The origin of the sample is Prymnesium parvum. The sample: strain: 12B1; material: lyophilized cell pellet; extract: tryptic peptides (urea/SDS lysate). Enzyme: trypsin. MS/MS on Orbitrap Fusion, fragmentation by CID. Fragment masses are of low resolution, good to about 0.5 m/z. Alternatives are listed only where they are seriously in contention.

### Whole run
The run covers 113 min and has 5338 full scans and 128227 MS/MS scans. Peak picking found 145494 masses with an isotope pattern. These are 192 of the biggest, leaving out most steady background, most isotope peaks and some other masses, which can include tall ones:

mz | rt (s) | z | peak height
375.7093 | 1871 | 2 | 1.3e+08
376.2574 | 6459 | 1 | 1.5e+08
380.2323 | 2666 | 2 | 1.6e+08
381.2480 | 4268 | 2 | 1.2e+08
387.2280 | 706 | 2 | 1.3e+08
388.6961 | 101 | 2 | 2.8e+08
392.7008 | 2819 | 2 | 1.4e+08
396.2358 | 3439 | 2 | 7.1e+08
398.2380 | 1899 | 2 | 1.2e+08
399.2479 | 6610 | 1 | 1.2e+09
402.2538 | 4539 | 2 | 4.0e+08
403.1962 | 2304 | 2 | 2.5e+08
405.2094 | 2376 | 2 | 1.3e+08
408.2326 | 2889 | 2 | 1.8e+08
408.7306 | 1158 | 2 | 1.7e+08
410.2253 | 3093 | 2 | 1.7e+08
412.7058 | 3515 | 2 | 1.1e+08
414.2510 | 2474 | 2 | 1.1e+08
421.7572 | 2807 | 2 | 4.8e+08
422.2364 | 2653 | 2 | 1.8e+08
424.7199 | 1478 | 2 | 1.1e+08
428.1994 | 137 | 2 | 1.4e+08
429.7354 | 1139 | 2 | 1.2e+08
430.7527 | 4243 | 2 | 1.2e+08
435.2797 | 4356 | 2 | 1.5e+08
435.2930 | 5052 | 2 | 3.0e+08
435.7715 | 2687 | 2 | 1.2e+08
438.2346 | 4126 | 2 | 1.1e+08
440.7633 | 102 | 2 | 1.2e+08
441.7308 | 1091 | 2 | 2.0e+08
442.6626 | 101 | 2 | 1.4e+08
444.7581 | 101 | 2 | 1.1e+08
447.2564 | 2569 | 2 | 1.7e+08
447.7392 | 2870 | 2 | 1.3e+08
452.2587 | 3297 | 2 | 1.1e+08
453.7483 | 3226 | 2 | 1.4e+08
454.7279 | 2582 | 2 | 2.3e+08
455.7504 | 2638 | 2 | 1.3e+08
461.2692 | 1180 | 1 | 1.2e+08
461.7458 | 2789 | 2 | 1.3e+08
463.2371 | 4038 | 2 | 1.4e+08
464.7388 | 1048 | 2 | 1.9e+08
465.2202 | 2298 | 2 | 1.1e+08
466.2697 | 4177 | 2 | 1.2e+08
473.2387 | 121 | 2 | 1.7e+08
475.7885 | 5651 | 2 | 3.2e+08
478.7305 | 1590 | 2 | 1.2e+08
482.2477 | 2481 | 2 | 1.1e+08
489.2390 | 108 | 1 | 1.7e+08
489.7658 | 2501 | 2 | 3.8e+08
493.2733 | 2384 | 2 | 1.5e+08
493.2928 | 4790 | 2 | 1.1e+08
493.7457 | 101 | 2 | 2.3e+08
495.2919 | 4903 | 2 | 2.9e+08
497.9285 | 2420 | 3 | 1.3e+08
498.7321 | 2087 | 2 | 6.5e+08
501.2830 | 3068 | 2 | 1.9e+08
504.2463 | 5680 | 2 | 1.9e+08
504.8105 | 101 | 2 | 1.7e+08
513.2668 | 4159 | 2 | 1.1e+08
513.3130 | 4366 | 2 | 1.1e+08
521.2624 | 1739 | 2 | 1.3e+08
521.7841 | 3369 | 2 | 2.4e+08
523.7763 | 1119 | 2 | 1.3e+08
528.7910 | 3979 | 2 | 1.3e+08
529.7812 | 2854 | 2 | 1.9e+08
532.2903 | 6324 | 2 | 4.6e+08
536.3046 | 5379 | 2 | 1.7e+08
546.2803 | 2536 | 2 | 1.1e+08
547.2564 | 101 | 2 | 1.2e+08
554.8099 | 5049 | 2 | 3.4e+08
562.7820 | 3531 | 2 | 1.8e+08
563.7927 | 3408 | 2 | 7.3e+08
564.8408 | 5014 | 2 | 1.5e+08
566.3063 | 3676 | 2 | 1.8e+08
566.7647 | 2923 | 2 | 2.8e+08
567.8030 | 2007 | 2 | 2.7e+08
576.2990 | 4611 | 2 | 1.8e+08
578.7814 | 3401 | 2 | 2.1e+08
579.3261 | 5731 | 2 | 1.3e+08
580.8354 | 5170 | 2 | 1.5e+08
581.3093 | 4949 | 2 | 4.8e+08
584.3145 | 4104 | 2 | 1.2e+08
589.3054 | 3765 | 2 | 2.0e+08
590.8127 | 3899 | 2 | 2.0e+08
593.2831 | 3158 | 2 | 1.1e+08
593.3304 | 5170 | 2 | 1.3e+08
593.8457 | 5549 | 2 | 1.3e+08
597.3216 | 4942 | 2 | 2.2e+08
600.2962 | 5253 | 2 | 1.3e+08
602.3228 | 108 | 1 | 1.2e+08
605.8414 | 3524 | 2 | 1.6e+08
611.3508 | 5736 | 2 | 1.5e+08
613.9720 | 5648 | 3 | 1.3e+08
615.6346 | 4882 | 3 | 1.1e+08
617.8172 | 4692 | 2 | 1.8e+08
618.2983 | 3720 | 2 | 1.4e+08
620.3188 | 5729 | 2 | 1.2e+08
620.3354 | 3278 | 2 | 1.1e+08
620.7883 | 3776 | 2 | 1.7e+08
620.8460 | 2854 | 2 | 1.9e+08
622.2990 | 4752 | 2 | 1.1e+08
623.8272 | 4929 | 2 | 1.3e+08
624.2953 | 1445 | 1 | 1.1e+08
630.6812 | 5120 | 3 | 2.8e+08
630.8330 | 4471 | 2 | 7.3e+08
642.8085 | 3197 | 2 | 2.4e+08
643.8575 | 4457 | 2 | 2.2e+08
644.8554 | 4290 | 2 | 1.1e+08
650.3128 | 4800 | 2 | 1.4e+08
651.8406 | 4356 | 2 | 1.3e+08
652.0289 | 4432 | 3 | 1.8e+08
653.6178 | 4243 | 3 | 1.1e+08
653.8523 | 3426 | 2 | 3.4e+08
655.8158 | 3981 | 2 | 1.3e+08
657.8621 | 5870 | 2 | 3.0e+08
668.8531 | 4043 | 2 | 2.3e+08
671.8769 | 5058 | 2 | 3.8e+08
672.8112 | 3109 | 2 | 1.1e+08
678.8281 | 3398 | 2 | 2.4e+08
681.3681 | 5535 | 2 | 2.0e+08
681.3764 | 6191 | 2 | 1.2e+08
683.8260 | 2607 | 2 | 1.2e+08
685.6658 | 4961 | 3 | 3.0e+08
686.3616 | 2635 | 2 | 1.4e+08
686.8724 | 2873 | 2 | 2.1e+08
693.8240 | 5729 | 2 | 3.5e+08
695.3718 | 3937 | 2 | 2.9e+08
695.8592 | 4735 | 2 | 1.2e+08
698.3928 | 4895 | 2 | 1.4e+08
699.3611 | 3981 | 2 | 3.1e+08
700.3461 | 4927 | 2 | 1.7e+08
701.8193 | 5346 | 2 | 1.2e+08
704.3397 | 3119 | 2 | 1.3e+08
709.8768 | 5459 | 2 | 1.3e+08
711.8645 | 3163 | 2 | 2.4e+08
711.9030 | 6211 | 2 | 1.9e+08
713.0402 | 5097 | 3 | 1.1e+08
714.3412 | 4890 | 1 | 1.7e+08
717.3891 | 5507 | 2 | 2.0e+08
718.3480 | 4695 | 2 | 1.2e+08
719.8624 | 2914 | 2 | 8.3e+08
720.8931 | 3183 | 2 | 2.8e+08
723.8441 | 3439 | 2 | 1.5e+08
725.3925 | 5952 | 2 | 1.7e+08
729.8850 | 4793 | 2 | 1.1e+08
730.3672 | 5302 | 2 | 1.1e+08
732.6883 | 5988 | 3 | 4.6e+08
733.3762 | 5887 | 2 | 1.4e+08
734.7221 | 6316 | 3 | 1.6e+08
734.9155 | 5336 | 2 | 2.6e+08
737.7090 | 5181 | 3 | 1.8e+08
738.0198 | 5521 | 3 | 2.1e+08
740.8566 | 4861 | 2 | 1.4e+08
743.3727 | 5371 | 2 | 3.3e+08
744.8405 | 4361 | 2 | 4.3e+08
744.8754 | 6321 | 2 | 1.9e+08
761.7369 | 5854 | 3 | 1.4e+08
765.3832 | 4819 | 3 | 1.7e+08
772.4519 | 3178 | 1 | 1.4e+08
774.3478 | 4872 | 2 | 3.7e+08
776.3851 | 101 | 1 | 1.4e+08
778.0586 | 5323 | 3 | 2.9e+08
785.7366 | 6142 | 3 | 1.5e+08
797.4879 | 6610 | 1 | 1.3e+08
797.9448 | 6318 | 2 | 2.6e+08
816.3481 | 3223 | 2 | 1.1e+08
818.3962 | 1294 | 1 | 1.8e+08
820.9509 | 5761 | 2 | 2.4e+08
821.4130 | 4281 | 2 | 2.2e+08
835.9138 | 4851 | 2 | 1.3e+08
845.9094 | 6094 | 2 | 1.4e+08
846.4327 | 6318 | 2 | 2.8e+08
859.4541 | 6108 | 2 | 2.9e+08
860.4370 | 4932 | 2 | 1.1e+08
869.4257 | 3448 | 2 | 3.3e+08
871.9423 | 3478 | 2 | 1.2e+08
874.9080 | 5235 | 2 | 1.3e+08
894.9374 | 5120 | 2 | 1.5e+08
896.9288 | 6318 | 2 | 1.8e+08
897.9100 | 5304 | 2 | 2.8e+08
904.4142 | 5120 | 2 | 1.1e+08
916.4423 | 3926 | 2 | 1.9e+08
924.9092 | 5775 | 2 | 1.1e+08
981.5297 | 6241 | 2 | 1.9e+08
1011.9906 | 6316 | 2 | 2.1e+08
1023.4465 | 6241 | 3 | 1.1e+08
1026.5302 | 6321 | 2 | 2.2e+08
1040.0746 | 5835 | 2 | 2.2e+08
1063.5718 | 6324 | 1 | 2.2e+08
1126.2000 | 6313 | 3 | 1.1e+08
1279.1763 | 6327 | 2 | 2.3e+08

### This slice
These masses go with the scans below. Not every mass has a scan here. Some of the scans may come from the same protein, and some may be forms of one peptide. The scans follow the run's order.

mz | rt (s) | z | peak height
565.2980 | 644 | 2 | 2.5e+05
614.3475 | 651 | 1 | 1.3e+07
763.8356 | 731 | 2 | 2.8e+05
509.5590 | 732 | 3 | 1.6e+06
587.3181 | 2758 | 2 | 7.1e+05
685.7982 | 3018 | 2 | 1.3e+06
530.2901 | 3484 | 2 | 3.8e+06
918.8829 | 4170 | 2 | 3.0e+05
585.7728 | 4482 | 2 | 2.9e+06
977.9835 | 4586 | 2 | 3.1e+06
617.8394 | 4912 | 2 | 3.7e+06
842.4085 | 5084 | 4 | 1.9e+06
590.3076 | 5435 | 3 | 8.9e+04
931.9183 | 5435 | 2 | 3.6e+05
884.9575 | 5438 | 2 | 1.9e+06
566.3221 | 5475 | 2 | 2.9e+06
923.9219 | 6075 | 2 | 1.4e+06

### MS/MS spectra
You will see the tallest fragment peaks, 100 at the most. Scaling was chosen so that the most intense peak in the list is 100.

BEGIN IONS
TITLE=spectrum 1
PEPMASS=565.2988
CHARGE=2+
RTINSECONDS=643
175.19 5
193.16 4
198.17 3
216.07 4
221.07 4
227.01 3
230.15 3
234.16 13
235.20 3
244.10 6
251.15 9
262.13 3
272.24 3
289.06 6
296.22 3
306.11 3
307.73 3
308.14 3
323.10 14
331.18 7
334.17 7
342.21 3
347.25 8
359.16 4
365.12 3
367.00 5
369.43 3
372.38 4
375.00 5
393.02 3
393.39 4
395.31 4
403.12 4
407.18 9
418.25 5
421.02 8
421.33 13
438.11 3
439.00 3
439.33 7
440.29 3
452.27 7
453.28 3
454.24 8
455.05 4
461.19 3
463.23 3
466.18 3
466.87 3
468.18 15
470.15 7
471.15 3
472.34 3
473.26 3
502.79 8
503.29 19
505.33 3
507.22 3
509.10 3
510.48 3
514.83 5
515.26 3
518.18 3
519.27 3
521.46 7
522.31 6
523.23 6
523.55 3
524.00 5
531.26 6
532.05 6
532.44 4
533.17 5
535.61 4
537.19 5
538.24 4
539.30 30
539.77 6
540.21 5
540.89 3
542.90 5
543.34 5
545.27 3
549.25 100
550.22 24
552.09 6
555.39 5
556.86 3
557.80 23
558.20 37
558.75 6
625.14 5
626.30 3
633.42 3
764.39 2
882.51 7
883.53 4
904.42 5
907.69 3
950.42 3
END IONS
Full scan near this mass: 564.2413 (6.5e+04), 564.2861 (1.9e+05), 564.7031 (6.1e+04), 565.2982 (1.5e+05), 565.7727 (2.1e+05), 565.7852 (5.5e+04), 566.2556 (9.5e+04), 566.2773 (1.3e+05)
Identified fragments: -
Sequence: unknown

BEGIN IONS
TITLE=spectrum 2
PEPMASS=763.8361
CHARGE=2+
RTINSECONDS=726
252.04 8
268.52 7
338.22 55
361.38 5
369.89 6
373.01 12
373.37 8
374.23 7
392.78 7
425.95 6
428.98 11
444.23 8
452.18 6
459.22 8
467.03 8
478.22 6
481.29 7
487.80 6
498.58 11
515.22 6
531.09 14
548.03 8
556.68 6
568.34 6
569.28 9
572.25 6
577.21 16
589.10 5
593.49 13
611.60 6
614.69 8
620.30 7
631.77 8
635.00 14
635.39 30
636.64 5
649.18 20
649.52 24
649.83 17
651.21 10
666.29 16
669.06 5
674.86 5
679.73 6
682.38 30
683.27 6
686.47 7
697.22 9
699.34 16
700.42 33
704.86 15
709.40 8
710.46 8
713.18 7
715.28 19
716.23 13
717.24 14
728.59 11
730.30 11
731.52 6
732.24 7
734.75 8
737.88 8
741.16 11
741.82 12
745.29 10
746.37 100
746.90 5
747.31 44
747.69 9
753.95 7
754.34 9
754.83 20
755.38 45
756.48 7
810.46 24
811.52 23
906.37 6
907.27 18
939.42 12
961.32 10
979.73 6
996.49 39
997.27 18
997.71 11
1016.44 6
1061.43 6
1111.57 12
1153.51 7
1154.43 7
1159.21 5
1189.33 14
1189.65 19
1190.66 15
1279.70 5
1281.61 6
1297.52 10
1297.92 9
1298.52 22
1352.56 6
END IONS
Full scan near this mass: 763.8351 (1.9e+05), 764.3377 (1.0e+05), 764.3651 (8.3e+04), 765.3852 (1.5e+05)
Identified fragments:
- y2, 338.22
- y4, 568.34
- y5, 682.38
- y6, 810.46
- y7, 939.42
- y8, 996.49
- y9, 1111.57
- y11, 1297.52
- y11++, 649.52
- b7, 717.24
- b11, 1189.65
- b12, 1352.56
- b7-H2O, 699.34
- p-H2O++, 754.83
- y5 13C, 683.27
- b11 13C, 1190.66
Sequence: TQGEDGEKNTEYR
Match confidence: 99%
Source protein: Coatomer subunit beta (AB1Y20_001999, A0AB34JA88)

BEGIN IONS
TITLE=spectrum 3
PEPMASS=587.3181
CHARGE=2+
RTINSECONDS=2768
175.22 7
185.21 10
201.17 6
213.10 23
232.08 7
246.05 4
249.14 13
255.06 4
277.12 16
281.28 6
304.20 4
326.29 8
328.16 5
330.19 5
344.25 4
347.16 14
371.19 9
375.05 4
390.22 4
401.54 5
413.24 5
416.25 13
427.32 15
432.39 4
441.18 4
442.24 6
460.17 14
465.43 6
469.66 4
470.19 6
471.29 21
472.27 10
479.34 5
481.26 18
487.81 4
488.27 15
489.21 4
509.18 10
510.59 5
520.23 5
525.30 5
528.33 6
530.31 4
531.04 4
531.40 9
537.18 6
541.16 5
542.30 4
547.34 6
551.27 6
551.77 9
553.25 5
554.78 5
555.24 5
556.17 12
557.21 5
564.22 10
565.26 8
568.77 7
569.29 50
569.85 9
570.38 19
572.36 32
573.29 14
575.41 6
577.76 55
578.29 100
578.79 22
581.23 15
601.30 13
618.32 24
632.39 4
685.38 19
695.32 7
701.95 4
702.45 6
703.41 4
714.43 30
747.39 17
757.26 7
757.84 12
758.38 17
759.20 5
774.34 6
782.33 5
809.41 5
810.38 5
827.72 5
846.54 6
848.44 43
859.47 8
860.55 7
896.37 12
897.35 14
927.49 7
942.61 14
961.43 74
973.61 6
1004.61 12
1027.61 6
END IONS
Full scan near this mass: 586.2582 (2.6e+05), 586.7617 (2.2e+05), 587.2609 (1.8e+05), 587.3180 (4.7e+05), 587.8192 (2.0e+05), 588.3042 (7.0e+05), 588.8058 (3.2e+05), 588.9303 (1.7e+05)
Identified fragments:
- y4, 416.25
- y5, 531.40
- y6, 618.32
- y7, 747.39
- y8, 848.44
- y9, 961.43
- y9++, 481.26
- b2, 213.10
- b3, 326.29
- b4, 427.32
- b7, 758.38
- b10, 1027.61
- y6-NH3, 601.30
- a2, 185.21
- a5, 528.33
- p-H2O++, 578.29
- b7 13C, 759.20
Sequence: VLLTESDPATK
Match confidence: 99%
Source protein: Coatomer subunit beta (AB1Y20_001999, A0AB34JA88)

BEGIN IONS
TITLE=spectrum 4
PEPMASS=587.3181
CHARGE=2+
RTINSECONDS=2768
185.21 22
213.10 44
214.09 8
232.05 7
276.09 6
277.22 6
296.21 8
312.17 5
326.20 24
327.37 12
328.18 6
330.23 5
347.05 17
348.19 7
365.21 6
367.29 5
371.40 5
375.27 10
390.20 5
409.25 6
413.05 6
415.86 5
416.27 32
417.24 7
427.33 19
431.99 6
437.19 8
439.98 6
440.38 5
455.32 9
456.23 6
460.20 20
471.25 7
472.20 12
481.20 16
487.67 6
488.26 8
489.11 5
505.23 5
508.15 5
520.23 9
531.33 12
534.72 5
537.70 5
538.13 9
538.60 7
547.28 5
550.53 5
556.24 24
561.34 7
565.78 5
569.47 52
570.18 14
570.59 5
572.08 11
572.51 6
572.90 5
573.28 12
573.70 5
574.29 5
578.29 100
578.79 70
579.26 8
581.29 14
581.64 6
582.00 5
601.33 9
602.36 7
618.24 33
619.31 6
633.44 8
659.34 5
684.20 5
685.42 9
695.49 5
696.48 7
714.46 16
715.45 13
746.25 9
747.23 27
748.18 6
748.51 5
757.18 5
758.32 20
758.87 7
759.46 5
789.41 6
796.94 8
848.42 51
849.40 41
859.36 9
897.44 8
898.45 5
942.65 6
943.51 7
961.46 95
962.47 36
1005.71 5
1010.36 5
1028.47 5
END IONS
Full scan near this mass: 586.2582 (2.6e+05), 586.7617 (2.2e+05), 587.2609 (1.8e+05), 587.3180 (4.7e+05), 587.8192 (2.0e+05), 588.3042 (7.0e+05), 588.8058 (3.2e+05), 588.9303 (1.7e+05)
Same precursor as scan 3 and at about the same time. The peaks in common include scan 3's b7, y4, y5, y6, y7, y8, y9 and y9++.
Identified fragments:
- y4, 416.27
- y5, 531.33
- y6, 618.24
- y7, 747.23
- y8, 848.42
- y9, 961.46
- y9++, 481.20
- b2, 213.10
- b3, 326.20
- b4, 427.33
- b5, 556.24
- b7, 758.32
- y6-NH3, 601.33
- y9-H2O, 943.51
- b4-H2O, 409.25
- a2, 185.21
- y10++ or b5-H2O, 538.13
- p-H2O++, 578.29
- y4 13C, 417.24
- y6 13C, 619.31
- y7 13C, 748.18
- y9 13C, 962.47
Sequence: VLLTESDPATK
Match confidence: 99%
Source protein: Coatomer subunit beta (AB1Y20_001999, A0AB34JA88)

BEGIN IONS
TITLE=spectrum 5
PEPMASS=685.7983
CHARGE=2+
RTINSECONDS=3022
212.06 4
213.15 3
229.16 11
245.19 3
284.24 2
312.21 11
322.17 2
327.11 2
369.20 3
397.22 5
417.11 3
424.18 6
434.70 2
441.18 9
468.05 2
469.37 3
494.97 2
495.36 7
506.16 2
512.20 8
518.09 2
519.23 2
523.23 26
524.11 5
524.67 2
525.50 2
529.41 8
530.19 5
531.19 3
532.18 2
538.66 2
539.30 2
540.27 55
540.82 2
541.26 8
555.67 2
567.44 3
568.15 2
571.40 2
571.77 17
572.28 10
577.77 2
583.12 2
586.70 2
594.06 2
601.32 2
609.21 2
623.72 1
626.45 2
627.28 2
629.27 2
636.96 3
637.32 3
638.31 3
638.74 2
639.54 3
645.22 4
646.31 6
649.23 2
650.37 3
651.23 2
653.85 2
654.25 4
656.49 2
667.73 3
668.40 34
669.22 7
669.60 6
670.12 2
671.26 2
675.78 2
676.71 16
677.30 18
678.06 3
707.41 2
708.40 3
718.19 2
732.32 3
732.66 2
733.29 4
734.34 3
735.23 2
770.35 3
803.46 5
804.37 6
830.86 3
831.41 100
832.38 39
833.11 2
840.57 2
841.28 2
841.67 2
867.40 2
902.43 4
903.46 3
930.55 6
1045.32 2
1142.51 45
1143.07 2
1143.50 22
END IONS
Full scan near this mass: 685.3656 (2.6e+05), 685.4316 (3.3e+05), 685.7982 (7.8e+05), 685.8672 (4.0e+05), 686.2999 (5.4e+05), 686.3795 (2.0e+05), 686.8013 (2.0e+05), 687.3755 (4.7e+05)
Identified fragments:
- y7, 831.41
- y8, 930.55
- y10, 1142.51
- y10++, 571.77
- b2, 229.16
- b4, 441.18
- b5, 540.27
- b6, 637.32
- b2-NH3, 212.06
- b4-NH3, 424.18
- b5-NH3, 523.23
- b7-NH3, 707.41
- a5, 512.20
- p-H2O++, 676.71
- b5-NH3 13C, 524.11
- y7 13C, 832.38
Sequence: NNPDVPSETNFH
Match confidence: 99%
Source protein: Cilia- and flagella-associated protein 126 (AB1Y20_004259, A0AB34J673)

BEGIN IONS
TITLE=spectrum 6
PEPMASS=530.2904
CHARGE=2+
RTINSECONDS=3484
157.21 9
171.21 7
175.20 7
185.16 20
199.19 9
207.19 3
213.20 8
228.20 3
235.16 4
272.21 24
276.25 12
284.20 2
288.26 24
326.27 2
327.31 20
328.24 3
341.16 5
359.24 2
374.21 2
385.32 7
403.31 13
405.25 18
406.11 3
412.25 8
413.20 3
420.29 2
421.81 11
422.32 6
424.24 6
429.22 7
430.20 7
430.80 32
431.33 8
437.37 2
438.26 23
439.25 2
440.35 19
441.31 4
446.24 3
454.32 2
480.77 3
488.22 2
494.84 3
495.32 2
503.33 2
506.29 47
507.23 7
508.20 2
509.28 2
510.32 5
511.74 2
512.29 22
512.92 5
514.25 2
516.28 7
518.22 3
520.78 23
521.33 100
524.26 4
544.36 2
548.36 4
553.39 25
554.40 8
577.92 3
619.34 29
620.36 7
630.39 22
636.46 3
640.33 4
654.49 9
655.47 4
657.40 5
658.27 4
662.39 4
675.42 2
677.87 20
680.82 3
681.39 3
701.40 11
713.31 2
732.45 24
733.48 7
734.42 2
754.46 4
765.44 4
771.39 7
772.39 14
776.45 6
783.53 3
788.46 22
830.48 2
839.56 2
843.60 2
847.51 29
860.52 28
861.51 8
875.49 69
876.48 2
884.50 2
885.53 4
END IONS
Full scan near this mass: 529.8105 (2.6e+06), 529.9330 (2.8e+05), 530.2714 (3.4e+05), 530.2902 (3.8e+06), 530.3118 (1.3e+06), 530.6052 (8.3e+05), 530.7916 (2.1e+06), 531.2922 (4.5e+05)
Identified fragments:
- y1, 175.20
- y2, 288.26
- y3, 403.31
- y5, 630.39
- y6, 701.40
- y7, 788.46
- y8, 875.49
- y8++, 438.26
- b2, 185.16
- b3, 272.21
- b4, 359.24
- b6, 544.36
- b7, 657.40
- b8, 772.39
- b9, 885.53
- y7-NH3, 771.39
- b4-H2O, 341.16
- b5-H2O, 412.25
- b7-NH3, 640.33
- b8-H2O, 754.46
- a2, 157.21
- p-H2O++, 521.33
- y8 13C, 876.48
Sequence: ALSSANLDIR
Match confidence: 99%
Source protein: Coatomer subunit beta (AB1Y20_001999, A0AB34JA88)

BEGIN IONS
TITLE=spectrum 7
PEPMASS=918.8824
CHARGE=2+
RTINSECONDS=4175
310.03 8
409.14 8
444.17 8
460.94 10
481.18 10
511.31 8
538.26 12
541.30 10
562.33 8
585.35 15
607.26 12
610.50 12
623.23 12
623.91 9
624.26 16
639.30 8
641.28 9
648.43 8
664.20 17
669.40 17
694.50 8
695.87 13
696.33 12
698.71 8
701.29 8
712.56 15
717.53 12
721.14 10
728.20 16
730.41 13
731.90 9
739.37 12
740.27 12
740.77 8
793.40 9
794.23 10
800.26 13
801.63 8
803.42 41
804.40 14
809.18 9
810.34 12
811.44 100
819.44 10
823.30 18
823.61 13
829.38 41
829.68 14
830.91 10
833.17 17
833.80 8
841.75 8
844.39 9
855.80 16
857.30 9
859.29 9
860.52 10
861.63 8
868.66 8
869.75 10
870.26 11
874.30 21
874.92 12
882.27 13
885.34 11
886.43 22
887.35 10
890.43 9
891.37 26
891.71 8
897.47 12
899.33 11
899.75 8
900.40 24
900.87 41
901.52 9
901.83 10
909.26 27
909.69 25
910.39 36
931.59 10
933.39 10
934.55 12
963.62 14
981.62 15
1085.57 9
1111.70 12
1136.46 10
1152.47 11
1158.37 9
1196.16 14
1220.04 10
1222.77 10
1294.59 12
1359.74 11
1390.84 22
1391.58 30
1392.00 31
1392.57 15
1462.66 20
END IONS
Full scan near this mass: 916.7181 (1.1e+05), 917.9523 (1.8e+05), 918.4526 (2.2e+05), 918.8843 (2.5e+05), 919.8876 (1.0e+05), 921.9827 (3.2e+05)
Identified fragments:
- y5, 607.26
- y7, 823.30
- y8, 910.39
- y9, 981.62
- y12, 1359.74
- b5, 641.28
- b6, 728.20
- b5-H2O, 623.23
- b5-NH3, 624.26
- b8-H2O, 909.26
Sequence: ESNM[Oxidation]YSQASTDGFLDR
Match confidence: 80%
Next best: something else (prob. 20%)
Source protein: Uncharacterized protein (AB1Y20_019821, A0AB34JTF5), if the peptide is right

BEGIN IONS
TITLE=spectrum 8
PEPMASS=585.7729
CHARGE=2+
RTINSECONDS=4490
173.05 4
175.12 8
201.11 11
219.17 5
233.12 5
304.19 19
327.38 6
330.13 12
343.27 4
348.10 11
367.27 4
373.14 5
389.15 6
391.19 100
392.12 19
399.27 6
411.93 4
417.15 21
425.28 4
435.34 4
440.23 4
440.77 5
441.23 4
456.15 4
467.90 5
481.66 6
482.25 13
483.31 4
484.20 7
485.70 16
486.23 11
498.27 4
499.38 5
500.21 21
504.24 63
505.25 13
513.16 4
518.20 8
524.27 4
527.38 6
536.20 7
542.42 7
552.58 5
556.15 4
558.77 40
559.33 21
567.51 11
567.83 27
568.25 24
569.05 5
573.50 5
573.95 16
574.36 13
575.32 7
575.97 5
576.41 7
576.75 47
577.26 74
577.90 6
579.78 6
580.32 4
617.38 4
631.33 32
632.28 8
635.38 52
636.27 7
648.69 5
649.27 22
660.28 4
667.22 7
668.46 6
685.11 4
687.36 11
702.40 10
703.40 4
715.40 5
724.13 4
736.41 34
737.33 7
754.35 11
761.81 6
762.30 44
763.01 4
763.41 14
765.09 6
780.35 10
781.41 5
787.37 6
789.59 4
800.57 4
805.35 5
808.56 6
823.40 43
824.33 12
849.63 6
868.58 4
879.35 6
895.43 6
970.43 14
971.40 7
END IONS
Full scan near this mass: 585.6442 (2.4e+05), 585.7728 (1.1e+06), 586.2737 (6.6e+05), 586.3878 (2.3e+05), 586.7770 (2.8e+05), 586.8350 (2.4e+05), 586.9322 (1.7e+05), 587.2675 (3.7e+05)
Identified fragments:
- y1, 175.12
- y2, 304.19
- y3, 391.19
- y4, 504.24
- y5, 635.38
- y6, 736.41
- y7, 823.40
- y8, 970.43
- y8++, 485.70
- b2, 201.11
- b3, 348.10
- b4, 435.34
- b5, 536.20
- b6, 667.22
- b7, 780.35
- y3-H2O, 373.14
- y5-H2O, 617.38
- y7-H2O, 805.35
- b3-H2O, 330.13
- b4-H2O, 417.15
- b5-H2O, 518.20
- b6-H2O, 649.27
- b7-H2O, 762.30
- a2, 173.05
- p-H2O++, 577.26
- y3 13C, 392.12
- y4 13C, 505.25
- y5 13C, 636.27
- y6 13C, 737.33
- b7 13C, 781.41
- y7 13C, 824.33
- y8 13C, 971.40
Sequence: EAFSTMLSER
Match confidence: 99%
Source protein: Coatomer subunit beta (AB1Y20_001999, A0AB34JA88)

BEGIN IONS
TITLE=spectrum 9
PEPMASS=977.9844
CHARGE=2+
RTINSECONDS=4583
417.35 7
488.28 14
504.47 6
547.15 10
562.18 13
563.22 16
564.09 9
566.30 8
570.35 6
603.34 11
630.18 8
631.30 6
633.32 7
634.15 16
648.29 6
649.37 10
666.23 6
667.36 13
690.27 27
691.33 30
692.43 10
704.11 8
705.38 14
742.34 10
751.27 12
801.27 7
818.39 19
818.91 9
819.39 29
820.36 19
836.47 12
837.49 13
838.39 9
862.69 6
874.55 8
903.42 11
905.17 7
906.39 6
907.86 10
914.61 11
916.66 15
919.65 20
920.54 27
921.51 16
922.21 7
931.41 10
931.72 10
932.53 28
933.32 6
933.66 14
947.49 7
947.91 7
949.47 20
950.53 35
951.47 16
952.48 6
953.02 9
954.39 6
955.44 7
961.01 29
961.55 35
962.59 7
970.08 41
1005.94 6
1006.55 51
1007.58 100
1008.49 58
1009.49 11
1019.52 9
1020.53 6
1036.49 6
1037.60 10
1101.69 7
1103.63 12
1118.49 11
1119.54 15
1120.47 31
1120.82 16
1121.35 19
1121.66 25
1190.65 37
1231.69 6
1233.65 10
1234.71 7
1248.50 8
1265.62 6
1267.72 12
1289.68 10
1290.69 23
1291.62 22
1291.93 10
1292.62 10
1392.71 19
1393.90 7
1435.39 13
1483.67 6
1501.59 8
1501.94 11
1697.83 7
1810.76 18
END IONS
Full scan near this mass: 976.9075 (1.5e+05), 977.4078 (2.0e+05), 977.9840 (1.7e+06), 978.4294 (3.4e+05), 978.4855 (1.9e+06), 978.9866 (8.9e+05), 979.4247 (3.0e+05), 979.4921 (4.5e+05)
Identified fragments:
- y4, 488.28
- y5, 603.34
- y6, 690.27
- y7, 818.39
- y8, 919.65
- y9, 1006.55
- y10, 1119.54
- y12, 1289.68
- b7, 666.23
- b9, 836.47
- b10, 949.47
- b11, 1036.49
- b13, 1265.62
- y7-NH3, 801.27
- y10-H2O, 1101.69
- b6-H2O, 547.15
- b7-H2O, 648.29
- b8-H2O, 705.38
- b10-H2O, 931.41
- b13-NH3, 1248.50
Sequence: AAATSYTGLLSTQSDNNIK
Match confidence: 90%
Source protein: Coatomer subunit beta (AB1Y20_001999, A0AB34JA88)

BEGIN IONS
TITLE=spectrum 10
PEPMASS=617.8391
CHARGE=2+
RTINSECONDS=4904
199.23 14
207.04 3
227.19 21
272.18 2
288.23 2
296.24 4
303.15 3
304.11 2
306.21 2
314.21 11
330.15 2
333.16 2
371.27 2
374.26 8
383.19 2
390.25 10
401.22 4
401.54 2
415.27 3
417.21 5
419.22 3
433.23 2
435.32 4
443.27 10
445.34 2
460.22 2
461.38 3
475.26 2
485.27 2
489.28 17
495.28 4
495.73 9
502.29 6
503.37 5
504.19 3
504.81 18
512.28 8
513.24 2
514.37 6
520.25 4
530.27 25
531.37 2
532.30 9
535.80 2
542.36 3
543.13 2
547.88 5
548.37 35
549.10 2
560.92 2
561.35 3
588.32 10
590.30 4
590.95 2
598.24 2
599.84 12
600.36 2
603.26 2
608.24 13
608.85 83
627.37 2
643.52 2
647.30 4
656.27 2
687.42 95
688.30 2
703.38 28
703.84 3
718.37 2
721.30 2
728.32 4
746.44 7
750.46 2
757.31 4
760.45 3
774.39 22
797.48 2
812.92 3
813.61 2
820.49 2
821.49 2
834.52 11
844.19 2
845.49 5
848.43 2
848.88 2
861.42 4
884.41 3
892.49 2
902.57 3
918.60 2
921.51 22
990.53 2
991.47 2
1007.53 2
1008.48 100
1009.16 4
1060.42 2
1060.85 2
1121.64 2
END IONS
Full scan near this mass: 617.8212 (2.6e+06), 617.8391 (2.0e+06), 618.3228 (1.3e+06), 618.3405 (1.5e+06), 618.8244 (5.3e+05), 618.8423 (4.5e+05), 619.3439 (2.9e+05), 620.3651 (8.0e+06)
Identified fragments:
- y3, 333.16
- y4, 390.25
- y5, 503.37
- y6, 590.30
- y7, 687.42
- y8, 834.52
- y9, 921.51
- y10, 1008.48
- y10++, 504.81
- y11++, 561.35
- b2, 227.19
- b3, 314.21
- b4, 401.22
- b5, 548.37
- b8, 845.49
- b9, 902.57
- y10-H2O, 990.53
- b3-H2O, 296.24
- b4-H2O, 383.19
- b5-H2O, 530.27
- b6-H2O, 627.37
- a2, 199.23
- a5, 520.25
- p-H2O++, 608.85
- b5-H2O 13C, 531.37
- y7 13C, 688.30
Sequence: LLSSFPSIGSAR
Match confidence: 99%
Source protein: Coatomer subunit beta (AB1Y20_001999, A0AB34JA88)

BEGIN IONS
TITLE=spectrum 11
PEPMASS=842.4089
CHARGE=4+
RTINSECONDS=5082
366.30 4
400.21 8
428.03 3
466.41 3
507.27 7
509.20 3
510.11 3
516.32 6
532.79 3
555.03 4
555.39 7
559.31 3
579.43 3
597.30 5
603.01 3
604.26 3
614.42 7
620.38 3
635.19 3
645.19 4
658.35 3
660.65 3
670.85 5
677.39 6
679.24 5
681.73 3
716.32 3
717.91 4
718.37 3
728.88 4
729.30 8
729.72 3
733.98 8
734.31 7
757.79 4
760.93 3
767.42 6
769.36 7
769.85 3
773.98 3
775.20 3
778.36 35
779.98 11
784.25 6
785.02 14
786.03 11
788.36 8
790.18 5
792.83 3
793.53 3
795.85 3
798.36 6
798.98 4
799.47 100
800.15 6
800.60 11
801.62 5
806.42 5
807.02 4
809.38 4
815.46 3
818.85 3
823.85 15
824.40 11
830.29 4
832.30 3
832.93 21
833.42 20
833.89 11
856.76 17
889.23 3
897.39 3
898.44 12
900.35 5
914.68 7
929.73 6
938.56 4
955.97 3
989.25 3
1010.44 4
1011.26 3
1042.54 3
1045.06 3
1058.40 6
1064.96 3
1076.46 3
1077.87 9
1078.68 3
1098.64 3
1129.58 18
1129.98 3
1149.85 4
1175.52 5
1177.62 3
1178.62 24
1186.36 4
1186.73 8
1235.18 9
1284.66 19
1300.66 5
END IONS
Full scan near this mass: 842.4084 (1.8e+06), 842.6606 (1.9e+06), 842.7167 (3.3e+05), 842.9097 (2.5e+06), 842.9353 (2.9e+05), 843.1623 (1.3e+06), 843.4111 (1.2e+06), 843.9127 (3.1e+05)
Identified fragments:
- y4, 516.32
- y7, 799.47
- y8, 898.44
- y16++, 832.93
- b21++, 1077.87
- b24++, 1178.62
- b25++, 1235.18
- b26++, 1284.66
- b26+++, 856.76
- b25+++ or y16-H2O++, 823.85
Sequence: AEGRPVVLADGSYASQTAHEDGSGLVPGEPMLR
Match confidence: 90%
Source protein: Coatomer subunit beta (AB1Y20_001999, A0AB34JA88)

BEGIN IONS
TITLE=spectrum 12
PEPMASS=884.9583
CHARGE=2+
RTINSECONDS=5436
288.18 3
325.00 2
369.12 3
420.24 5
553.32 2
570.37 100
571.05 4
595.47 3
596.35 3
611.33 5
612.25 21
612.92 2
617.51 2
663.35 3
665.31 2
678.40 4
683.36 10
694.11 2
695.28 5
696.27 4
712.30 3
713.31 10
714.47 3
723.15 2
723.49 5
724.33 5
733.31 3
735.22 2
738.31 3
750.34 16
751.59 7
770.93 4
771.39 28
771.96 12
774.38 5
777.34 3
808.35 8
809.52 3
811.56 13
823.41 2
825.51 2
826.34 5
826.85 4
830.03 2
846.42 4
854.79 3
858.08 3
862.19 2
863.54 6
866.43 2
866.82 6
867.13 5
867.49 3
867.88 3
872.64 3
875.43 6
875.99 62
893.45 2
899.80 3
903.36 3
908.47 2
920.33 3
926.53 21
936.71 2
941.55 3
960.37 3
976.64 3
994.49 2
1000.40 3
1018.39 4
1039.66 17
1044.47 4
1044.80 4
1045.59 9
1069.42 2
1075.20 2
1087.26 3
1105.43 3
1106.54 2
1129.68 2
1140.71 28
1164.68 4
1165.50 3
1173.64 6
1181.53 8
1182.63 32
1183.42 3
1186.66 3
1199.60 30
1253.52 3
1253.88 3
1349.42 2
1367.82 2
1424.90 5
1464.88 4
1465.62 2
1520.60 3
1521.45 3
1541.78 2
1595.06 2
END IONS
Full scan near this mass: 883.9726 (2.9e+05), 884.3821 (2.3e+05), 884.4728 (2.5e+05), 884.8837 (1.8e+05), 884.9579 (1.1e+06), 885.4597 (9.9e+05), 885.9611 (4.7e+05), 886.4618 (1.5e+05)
Identified fragments:
- y2, 288.18
- y5, 570.37
- y6, 683.36
- y7, 811.56
- y8, 926.53
- y9, 1039.66
- y10, 1140.71
- y12, 1367.82
- y13, 1424.90
- b11, 1199.60
- y5-NH3, 553.32
- y8-H2O, 908.47
- b6-H2O, 611.33
- b6-NH3, 612.25
- b7-H2O, 712.30
- b7-NH3, 713.31
- b8-H2O, 825.51
- b8-NH3, 826.34
- b9-NH3, 941.55
- b10-NH3, 1069.42
- b11-H2O, 1181.53
- b11-NH3, 1182.63
- p-H2O++, 875.99
- b7-NH3 13C, 714.47
Sequence: QSEGNLTLDQIPNALR
Match confidence: 99%
Source protein: Uncharacterized protein (AB1Y20_019821, A0AB34JTF5)

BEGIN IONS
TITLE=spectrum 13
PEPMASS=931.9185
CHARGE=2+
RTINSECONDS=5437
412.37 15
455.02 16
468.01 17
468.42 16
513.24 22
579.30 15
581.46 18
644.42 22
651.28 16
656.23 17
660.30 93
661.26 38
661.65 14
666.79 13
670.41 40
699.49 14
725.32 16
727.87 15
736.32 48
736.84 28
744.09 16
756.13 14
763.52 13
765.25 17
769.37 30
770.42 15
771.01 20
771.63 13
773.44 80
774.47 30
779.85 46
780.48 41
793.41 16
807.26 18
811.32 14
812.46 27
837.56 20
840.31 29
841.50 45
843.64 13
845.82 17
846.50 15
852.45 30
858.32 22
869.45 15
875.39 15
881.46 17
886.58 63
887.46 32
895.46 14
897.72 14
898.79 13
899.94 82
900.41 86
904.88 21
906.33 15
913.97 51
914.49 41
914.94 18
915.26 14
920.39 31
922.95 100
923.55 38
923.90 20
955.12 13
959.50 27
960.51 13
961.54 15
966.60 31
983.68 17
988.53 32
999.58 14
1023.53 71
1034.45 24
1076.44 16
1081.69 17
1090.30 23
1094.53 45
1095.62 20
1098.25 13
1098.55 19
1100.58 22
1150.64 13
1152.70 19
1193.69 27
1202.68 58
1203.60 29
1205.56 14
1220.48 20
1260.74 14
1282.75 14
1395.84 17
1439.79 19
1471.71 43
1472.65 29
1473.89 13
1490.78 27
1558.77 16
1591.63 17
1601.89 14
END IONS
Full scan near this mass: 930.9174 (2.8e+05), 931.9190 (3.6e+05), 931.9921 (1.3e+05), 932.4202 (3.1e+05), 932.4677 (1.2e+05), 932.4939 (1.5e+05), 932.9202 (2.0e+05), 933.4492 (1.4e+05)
Identified fragments:
- y4, 513.24
- y5, 660.30
- y6, 773.44
- y7, 886.58
- y8, 999.58
- y9, 1100.58
- y10, 1260.74
- y12, 1471.71
- y12++, 736.32
- y13, 1558.77
- y13++, 779.85
- y14++, 837.56
- b9, 1090.30
- b13, 1601.89
- y7-NH3, 869.45
- p-H2O++, 922.95
- y5 13C, 661.26
- y6 13C, 774.47
- y7 13C, 887.46
- y12 13C, 1472.65
Sequence: [Acetyl]-M[Oxidation]DSPNC[Carbamidomethyl]TLLLFNHDK
Match confidence: 99%
Source protein: Coatomer subunit beta (AB1Y20_001999, A0AB34JA88)

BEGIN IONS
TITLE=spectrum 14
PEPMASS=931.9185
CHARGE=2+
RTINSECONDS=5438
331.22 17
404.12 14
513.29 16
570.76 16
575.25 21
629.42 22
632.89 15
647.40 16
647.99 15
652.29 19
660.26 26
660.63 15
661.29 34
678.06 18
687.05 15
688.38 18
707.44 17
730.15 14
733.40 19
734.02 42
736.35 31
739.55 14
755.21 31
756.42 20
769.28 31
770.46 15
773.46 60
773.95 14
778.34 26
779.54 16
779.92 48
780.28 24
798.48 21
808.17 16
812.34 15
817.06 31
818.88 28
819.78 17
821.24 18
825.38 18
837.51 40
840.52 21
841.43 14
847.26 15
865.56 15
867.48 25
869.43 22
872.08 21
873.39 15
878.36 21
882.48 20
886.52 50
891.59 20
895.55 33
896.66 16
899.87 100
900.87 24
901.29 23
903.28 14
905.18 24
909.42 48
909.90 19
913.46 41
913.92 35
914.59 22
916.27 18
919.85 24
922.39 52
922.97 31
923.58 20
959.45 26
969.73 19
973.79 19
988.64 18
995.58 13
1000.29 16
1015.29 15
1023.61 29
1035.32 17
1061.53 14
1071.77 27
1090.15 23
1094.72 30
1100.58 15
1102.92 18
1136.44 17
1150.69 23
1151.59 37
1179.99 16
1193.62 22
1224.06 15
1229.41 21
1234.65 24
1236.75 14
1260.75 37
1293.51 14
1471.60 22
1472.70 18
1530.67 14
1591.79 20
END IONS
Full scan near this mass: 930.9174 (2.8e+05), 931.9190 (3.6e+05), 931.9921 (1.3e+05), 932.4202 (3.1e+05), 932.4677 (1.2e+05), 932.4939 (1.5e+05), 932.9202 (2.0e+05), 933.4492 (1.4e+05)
Same precursor as scan 13 and at about the same time. The peaks in common include scan 13's y6, y7, y9, y10, y12, y12++, y13++ and y14++.
Identified fragments:
- y4, 513.29
- y5, 660.26
- y6, 773.46
- y7, 886.52
- y9, 1100.58
- y10, 1260.75
- y12, 1471.60
- y12++, 736.35
- y13++, 779.92
- y14++, 837.51
- b7-NH3, 847.26
- b8-H2O, 959.45
- a5, 575.25
- p-H2O++, 922.97
- y12 13C, 1472.70
Sequence: [Acetyl]-M[Oxidation]DSPNC[Carbamidomethyl]TLLLFNHDK
Match confidence: 99%
Source protein: Coatomer subunit beta (AB1Y20_001999, A0AB34JA88)

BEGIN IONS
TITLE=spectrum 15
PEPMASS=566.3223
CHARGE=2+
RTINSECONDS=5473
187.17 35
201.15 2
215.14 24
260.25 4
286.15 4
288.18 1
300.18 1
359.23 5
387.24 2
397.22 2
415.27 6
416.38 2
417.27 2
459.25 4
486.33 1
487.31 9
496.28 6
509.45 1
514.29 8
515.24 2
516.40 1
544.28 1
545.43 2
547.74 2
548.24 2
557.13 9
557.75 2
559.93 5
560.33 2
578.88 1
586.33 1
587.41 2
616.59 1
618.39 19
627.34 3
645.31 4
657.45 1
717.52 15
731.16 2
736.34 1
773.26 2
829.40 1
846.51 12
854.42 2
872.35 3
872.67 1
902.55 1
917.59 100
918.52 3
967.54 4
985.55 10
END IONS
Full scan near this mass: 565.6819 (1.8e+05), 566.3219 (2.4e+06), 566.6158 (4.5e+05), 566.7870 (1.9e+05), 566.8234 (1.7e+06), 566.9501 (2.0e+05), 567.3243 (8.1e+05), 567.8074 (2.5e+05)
Identified fragments:
- y2, 260.25
- y3, 359.23
- y4, 487.31
- y5, 618.39
- y6, 717.52
- y7, 846.51
- y8, 917.59
- y8++, 459.25
- b2, 215.14
- b3, 286.15
- b4, 415.27
- b5, 514.29
- b6, 645.31
- b7, 773.26
- b8, 872.35
- b9, 985.55
- b5-H2O, 496.28
- b6-H2O, 627.34
- b9-H2O, 967.54
- a2, 187.17
- a4, 387.24
- p-H2O++, 557.13
- b4 13C, 416.38
- b5 13C, 515.24
- y8 13C, 918.52
Sequence: TIAEVMQVLK
Match confidence: 99%
Source protein: Coatomer subunit beta (AB1Y20_001999, A0AB34JA88)

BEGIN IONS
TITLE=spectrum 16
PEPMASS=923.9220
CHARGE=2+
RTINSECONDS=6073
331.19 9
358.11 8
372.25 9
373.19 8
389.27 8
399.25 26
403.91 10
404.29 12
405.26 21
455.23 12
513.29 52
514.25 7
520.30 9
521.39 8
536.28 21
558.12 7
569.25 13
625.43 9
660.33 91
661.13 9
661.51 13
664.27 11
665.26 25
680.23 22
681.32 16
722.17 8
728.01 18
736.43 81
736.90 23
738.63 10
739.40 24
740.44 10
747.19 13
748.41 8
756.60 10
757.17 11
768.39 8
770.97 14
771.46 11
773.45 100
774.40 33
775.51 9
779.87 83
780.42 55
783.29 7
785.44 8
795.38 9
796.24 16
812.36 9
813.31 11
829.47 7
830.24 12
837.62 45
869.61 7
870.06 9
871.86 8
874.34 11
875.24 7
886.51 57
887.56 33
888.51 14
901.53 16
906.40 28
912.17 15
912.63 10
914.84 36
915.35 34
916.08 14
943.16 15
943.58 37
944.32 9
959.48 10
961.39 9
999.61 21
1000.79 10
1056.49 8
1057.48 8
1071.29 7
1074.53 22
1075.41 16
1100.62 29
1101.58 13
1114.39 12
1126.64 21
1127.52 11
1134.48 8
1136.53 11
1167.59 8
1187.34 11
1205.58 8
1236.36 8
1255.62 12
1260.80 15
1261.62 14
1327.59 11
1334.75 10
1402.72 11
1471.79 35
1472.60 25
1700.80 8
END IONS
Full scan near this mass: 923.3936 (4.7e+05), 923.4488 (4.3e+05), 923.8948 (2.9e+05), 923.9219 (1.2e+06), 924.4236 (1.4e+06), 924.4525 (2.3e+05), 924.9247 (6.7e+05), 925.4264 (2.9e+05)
Compared with scan 13, the neutral mass is about 15.99 Da lighter. Recurring here: that scan's y7, y8, y9, y10, y12, y12++, y13++ and y14++. Shifted by that mass: scan 13's b9 to 1074.53.
Identified fragments:
- y3, 399.25
- y4, 513.29
- y5, 660.33
- y6, 773.45
- y7, 886.51
- y8, 999.61
- y9, 1100.62
- y10, 1260.80
- y12, 1471.79
- y12++, 736.43
- y13++, 779.87
- y14++, 837.62
- b6, 747.19
- b8, 961.39
- b9, 1074.53
- b11, 1334.75
- b14, 1700.80
- y7-NH3, 869.61
- b3-H2O, 358.11
- b4-H2O, 455.23
- b5-H2O, 569.25
- b7-H2O, 830.24
- b9-H2O, 1056.49
- b9-NH3, 1057.48
- p-H2O++, 914.84
- y4 13C, 514.25
- y5 13C, 661.13
- y6 13C, 774.40
- y7 13C, 887.56
- y8 13C, 1000.79
- b9 13C, 1075.41
- y9 13C, 1101.58
- y10 13C, 1261.62
- y12 13C, 1472.60
Sequence: [Acetyl]-MDSPNC[Carbamidomethyl]TLLLFNHDK
Match confidence: 99%
Source protein: Coatomer subunit beta (AB1Y20_001999, A0AB34JA88)

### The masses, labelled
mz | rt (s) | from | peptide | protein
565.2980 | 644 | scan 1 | not assigned | -
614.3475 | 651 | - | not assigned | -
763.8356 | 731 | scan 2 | TQGEDGEKNTEYR | Coatomer subunit beta (A0AB34JA88)
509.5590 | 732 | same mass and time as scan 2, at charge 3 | TQGEDGEKNTEYR | Coatomer subunit beta (A0AB34JA88)
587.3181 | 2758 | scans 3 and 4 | VLLTESDPATK | Coatomer subunit beta (A0AB34JA88)
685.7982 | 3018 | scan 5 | NNPDVPSETNFH | Cilia- and flagella-associated protein 126 (A0AB34J673)
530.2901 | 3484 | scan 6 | ALSSANLDIR | Coatomer subunit beta (A0AB34JA88)
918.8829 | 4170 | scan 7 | ESNM[Oxidation]YSQASTDGFLDR (uncertain) | Uncharacterized protein (A0AB34JTF5), if the peptide is right
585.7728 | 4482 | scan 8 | EAFSTMLSER | Coatomer subunit beta (A0AB34JA88)
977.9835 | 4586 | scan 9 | AAATSYTGLLSTQSDNNIK | Coatomer subunit beta (A0AB34JA88)
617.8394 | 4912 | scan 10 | LLSSFPSIGSAR | Coatomer subunit beta (A0AB34JA88)
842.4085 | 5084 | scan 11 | AEGRPVVLADGSYASQTAHEDGSGLVPGEPMLR | Coatomer subunit beta (A0AB34JA88)
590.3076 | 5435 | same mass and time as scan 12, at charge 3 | QSEGNLTLDQIPNALR | Uncharacterized protein (A0AB34JTF5)
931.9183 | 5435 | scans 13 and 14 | [Acetyl]-M[Oxidation]DSPNC[Carbamidomethyl]TLLLFNHDK | Coatomer subunit beta (A0AB34JA88)
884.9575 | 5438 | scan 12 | QSEGNLTLDQIPNALR | Uncharacterized protein (A0AB34JTF5)
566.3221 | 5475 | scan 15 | TIAEVMQVLK | Coatomer subunit beta (A0AB34JA88)
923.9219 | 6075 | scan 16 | [Acetyl]-MDSPNC[Carbamidomethyl]TLLLFNHDK | Coatomer subunit beta (A0AB34JA88)

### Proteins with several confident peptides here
- Scans 2, 3, 4, 6, 8, 9, 10, 11, 13, 14, 15 and 16: 9 peptides of Coatomer subunit beta (AB1Y20_001999, A0AB34JA88). These scans cover residues 1-15, 178-188, 278-296, 324-333, 348-357, 363-375, 437-448, 499-531 and 624-633 of its 942 residues.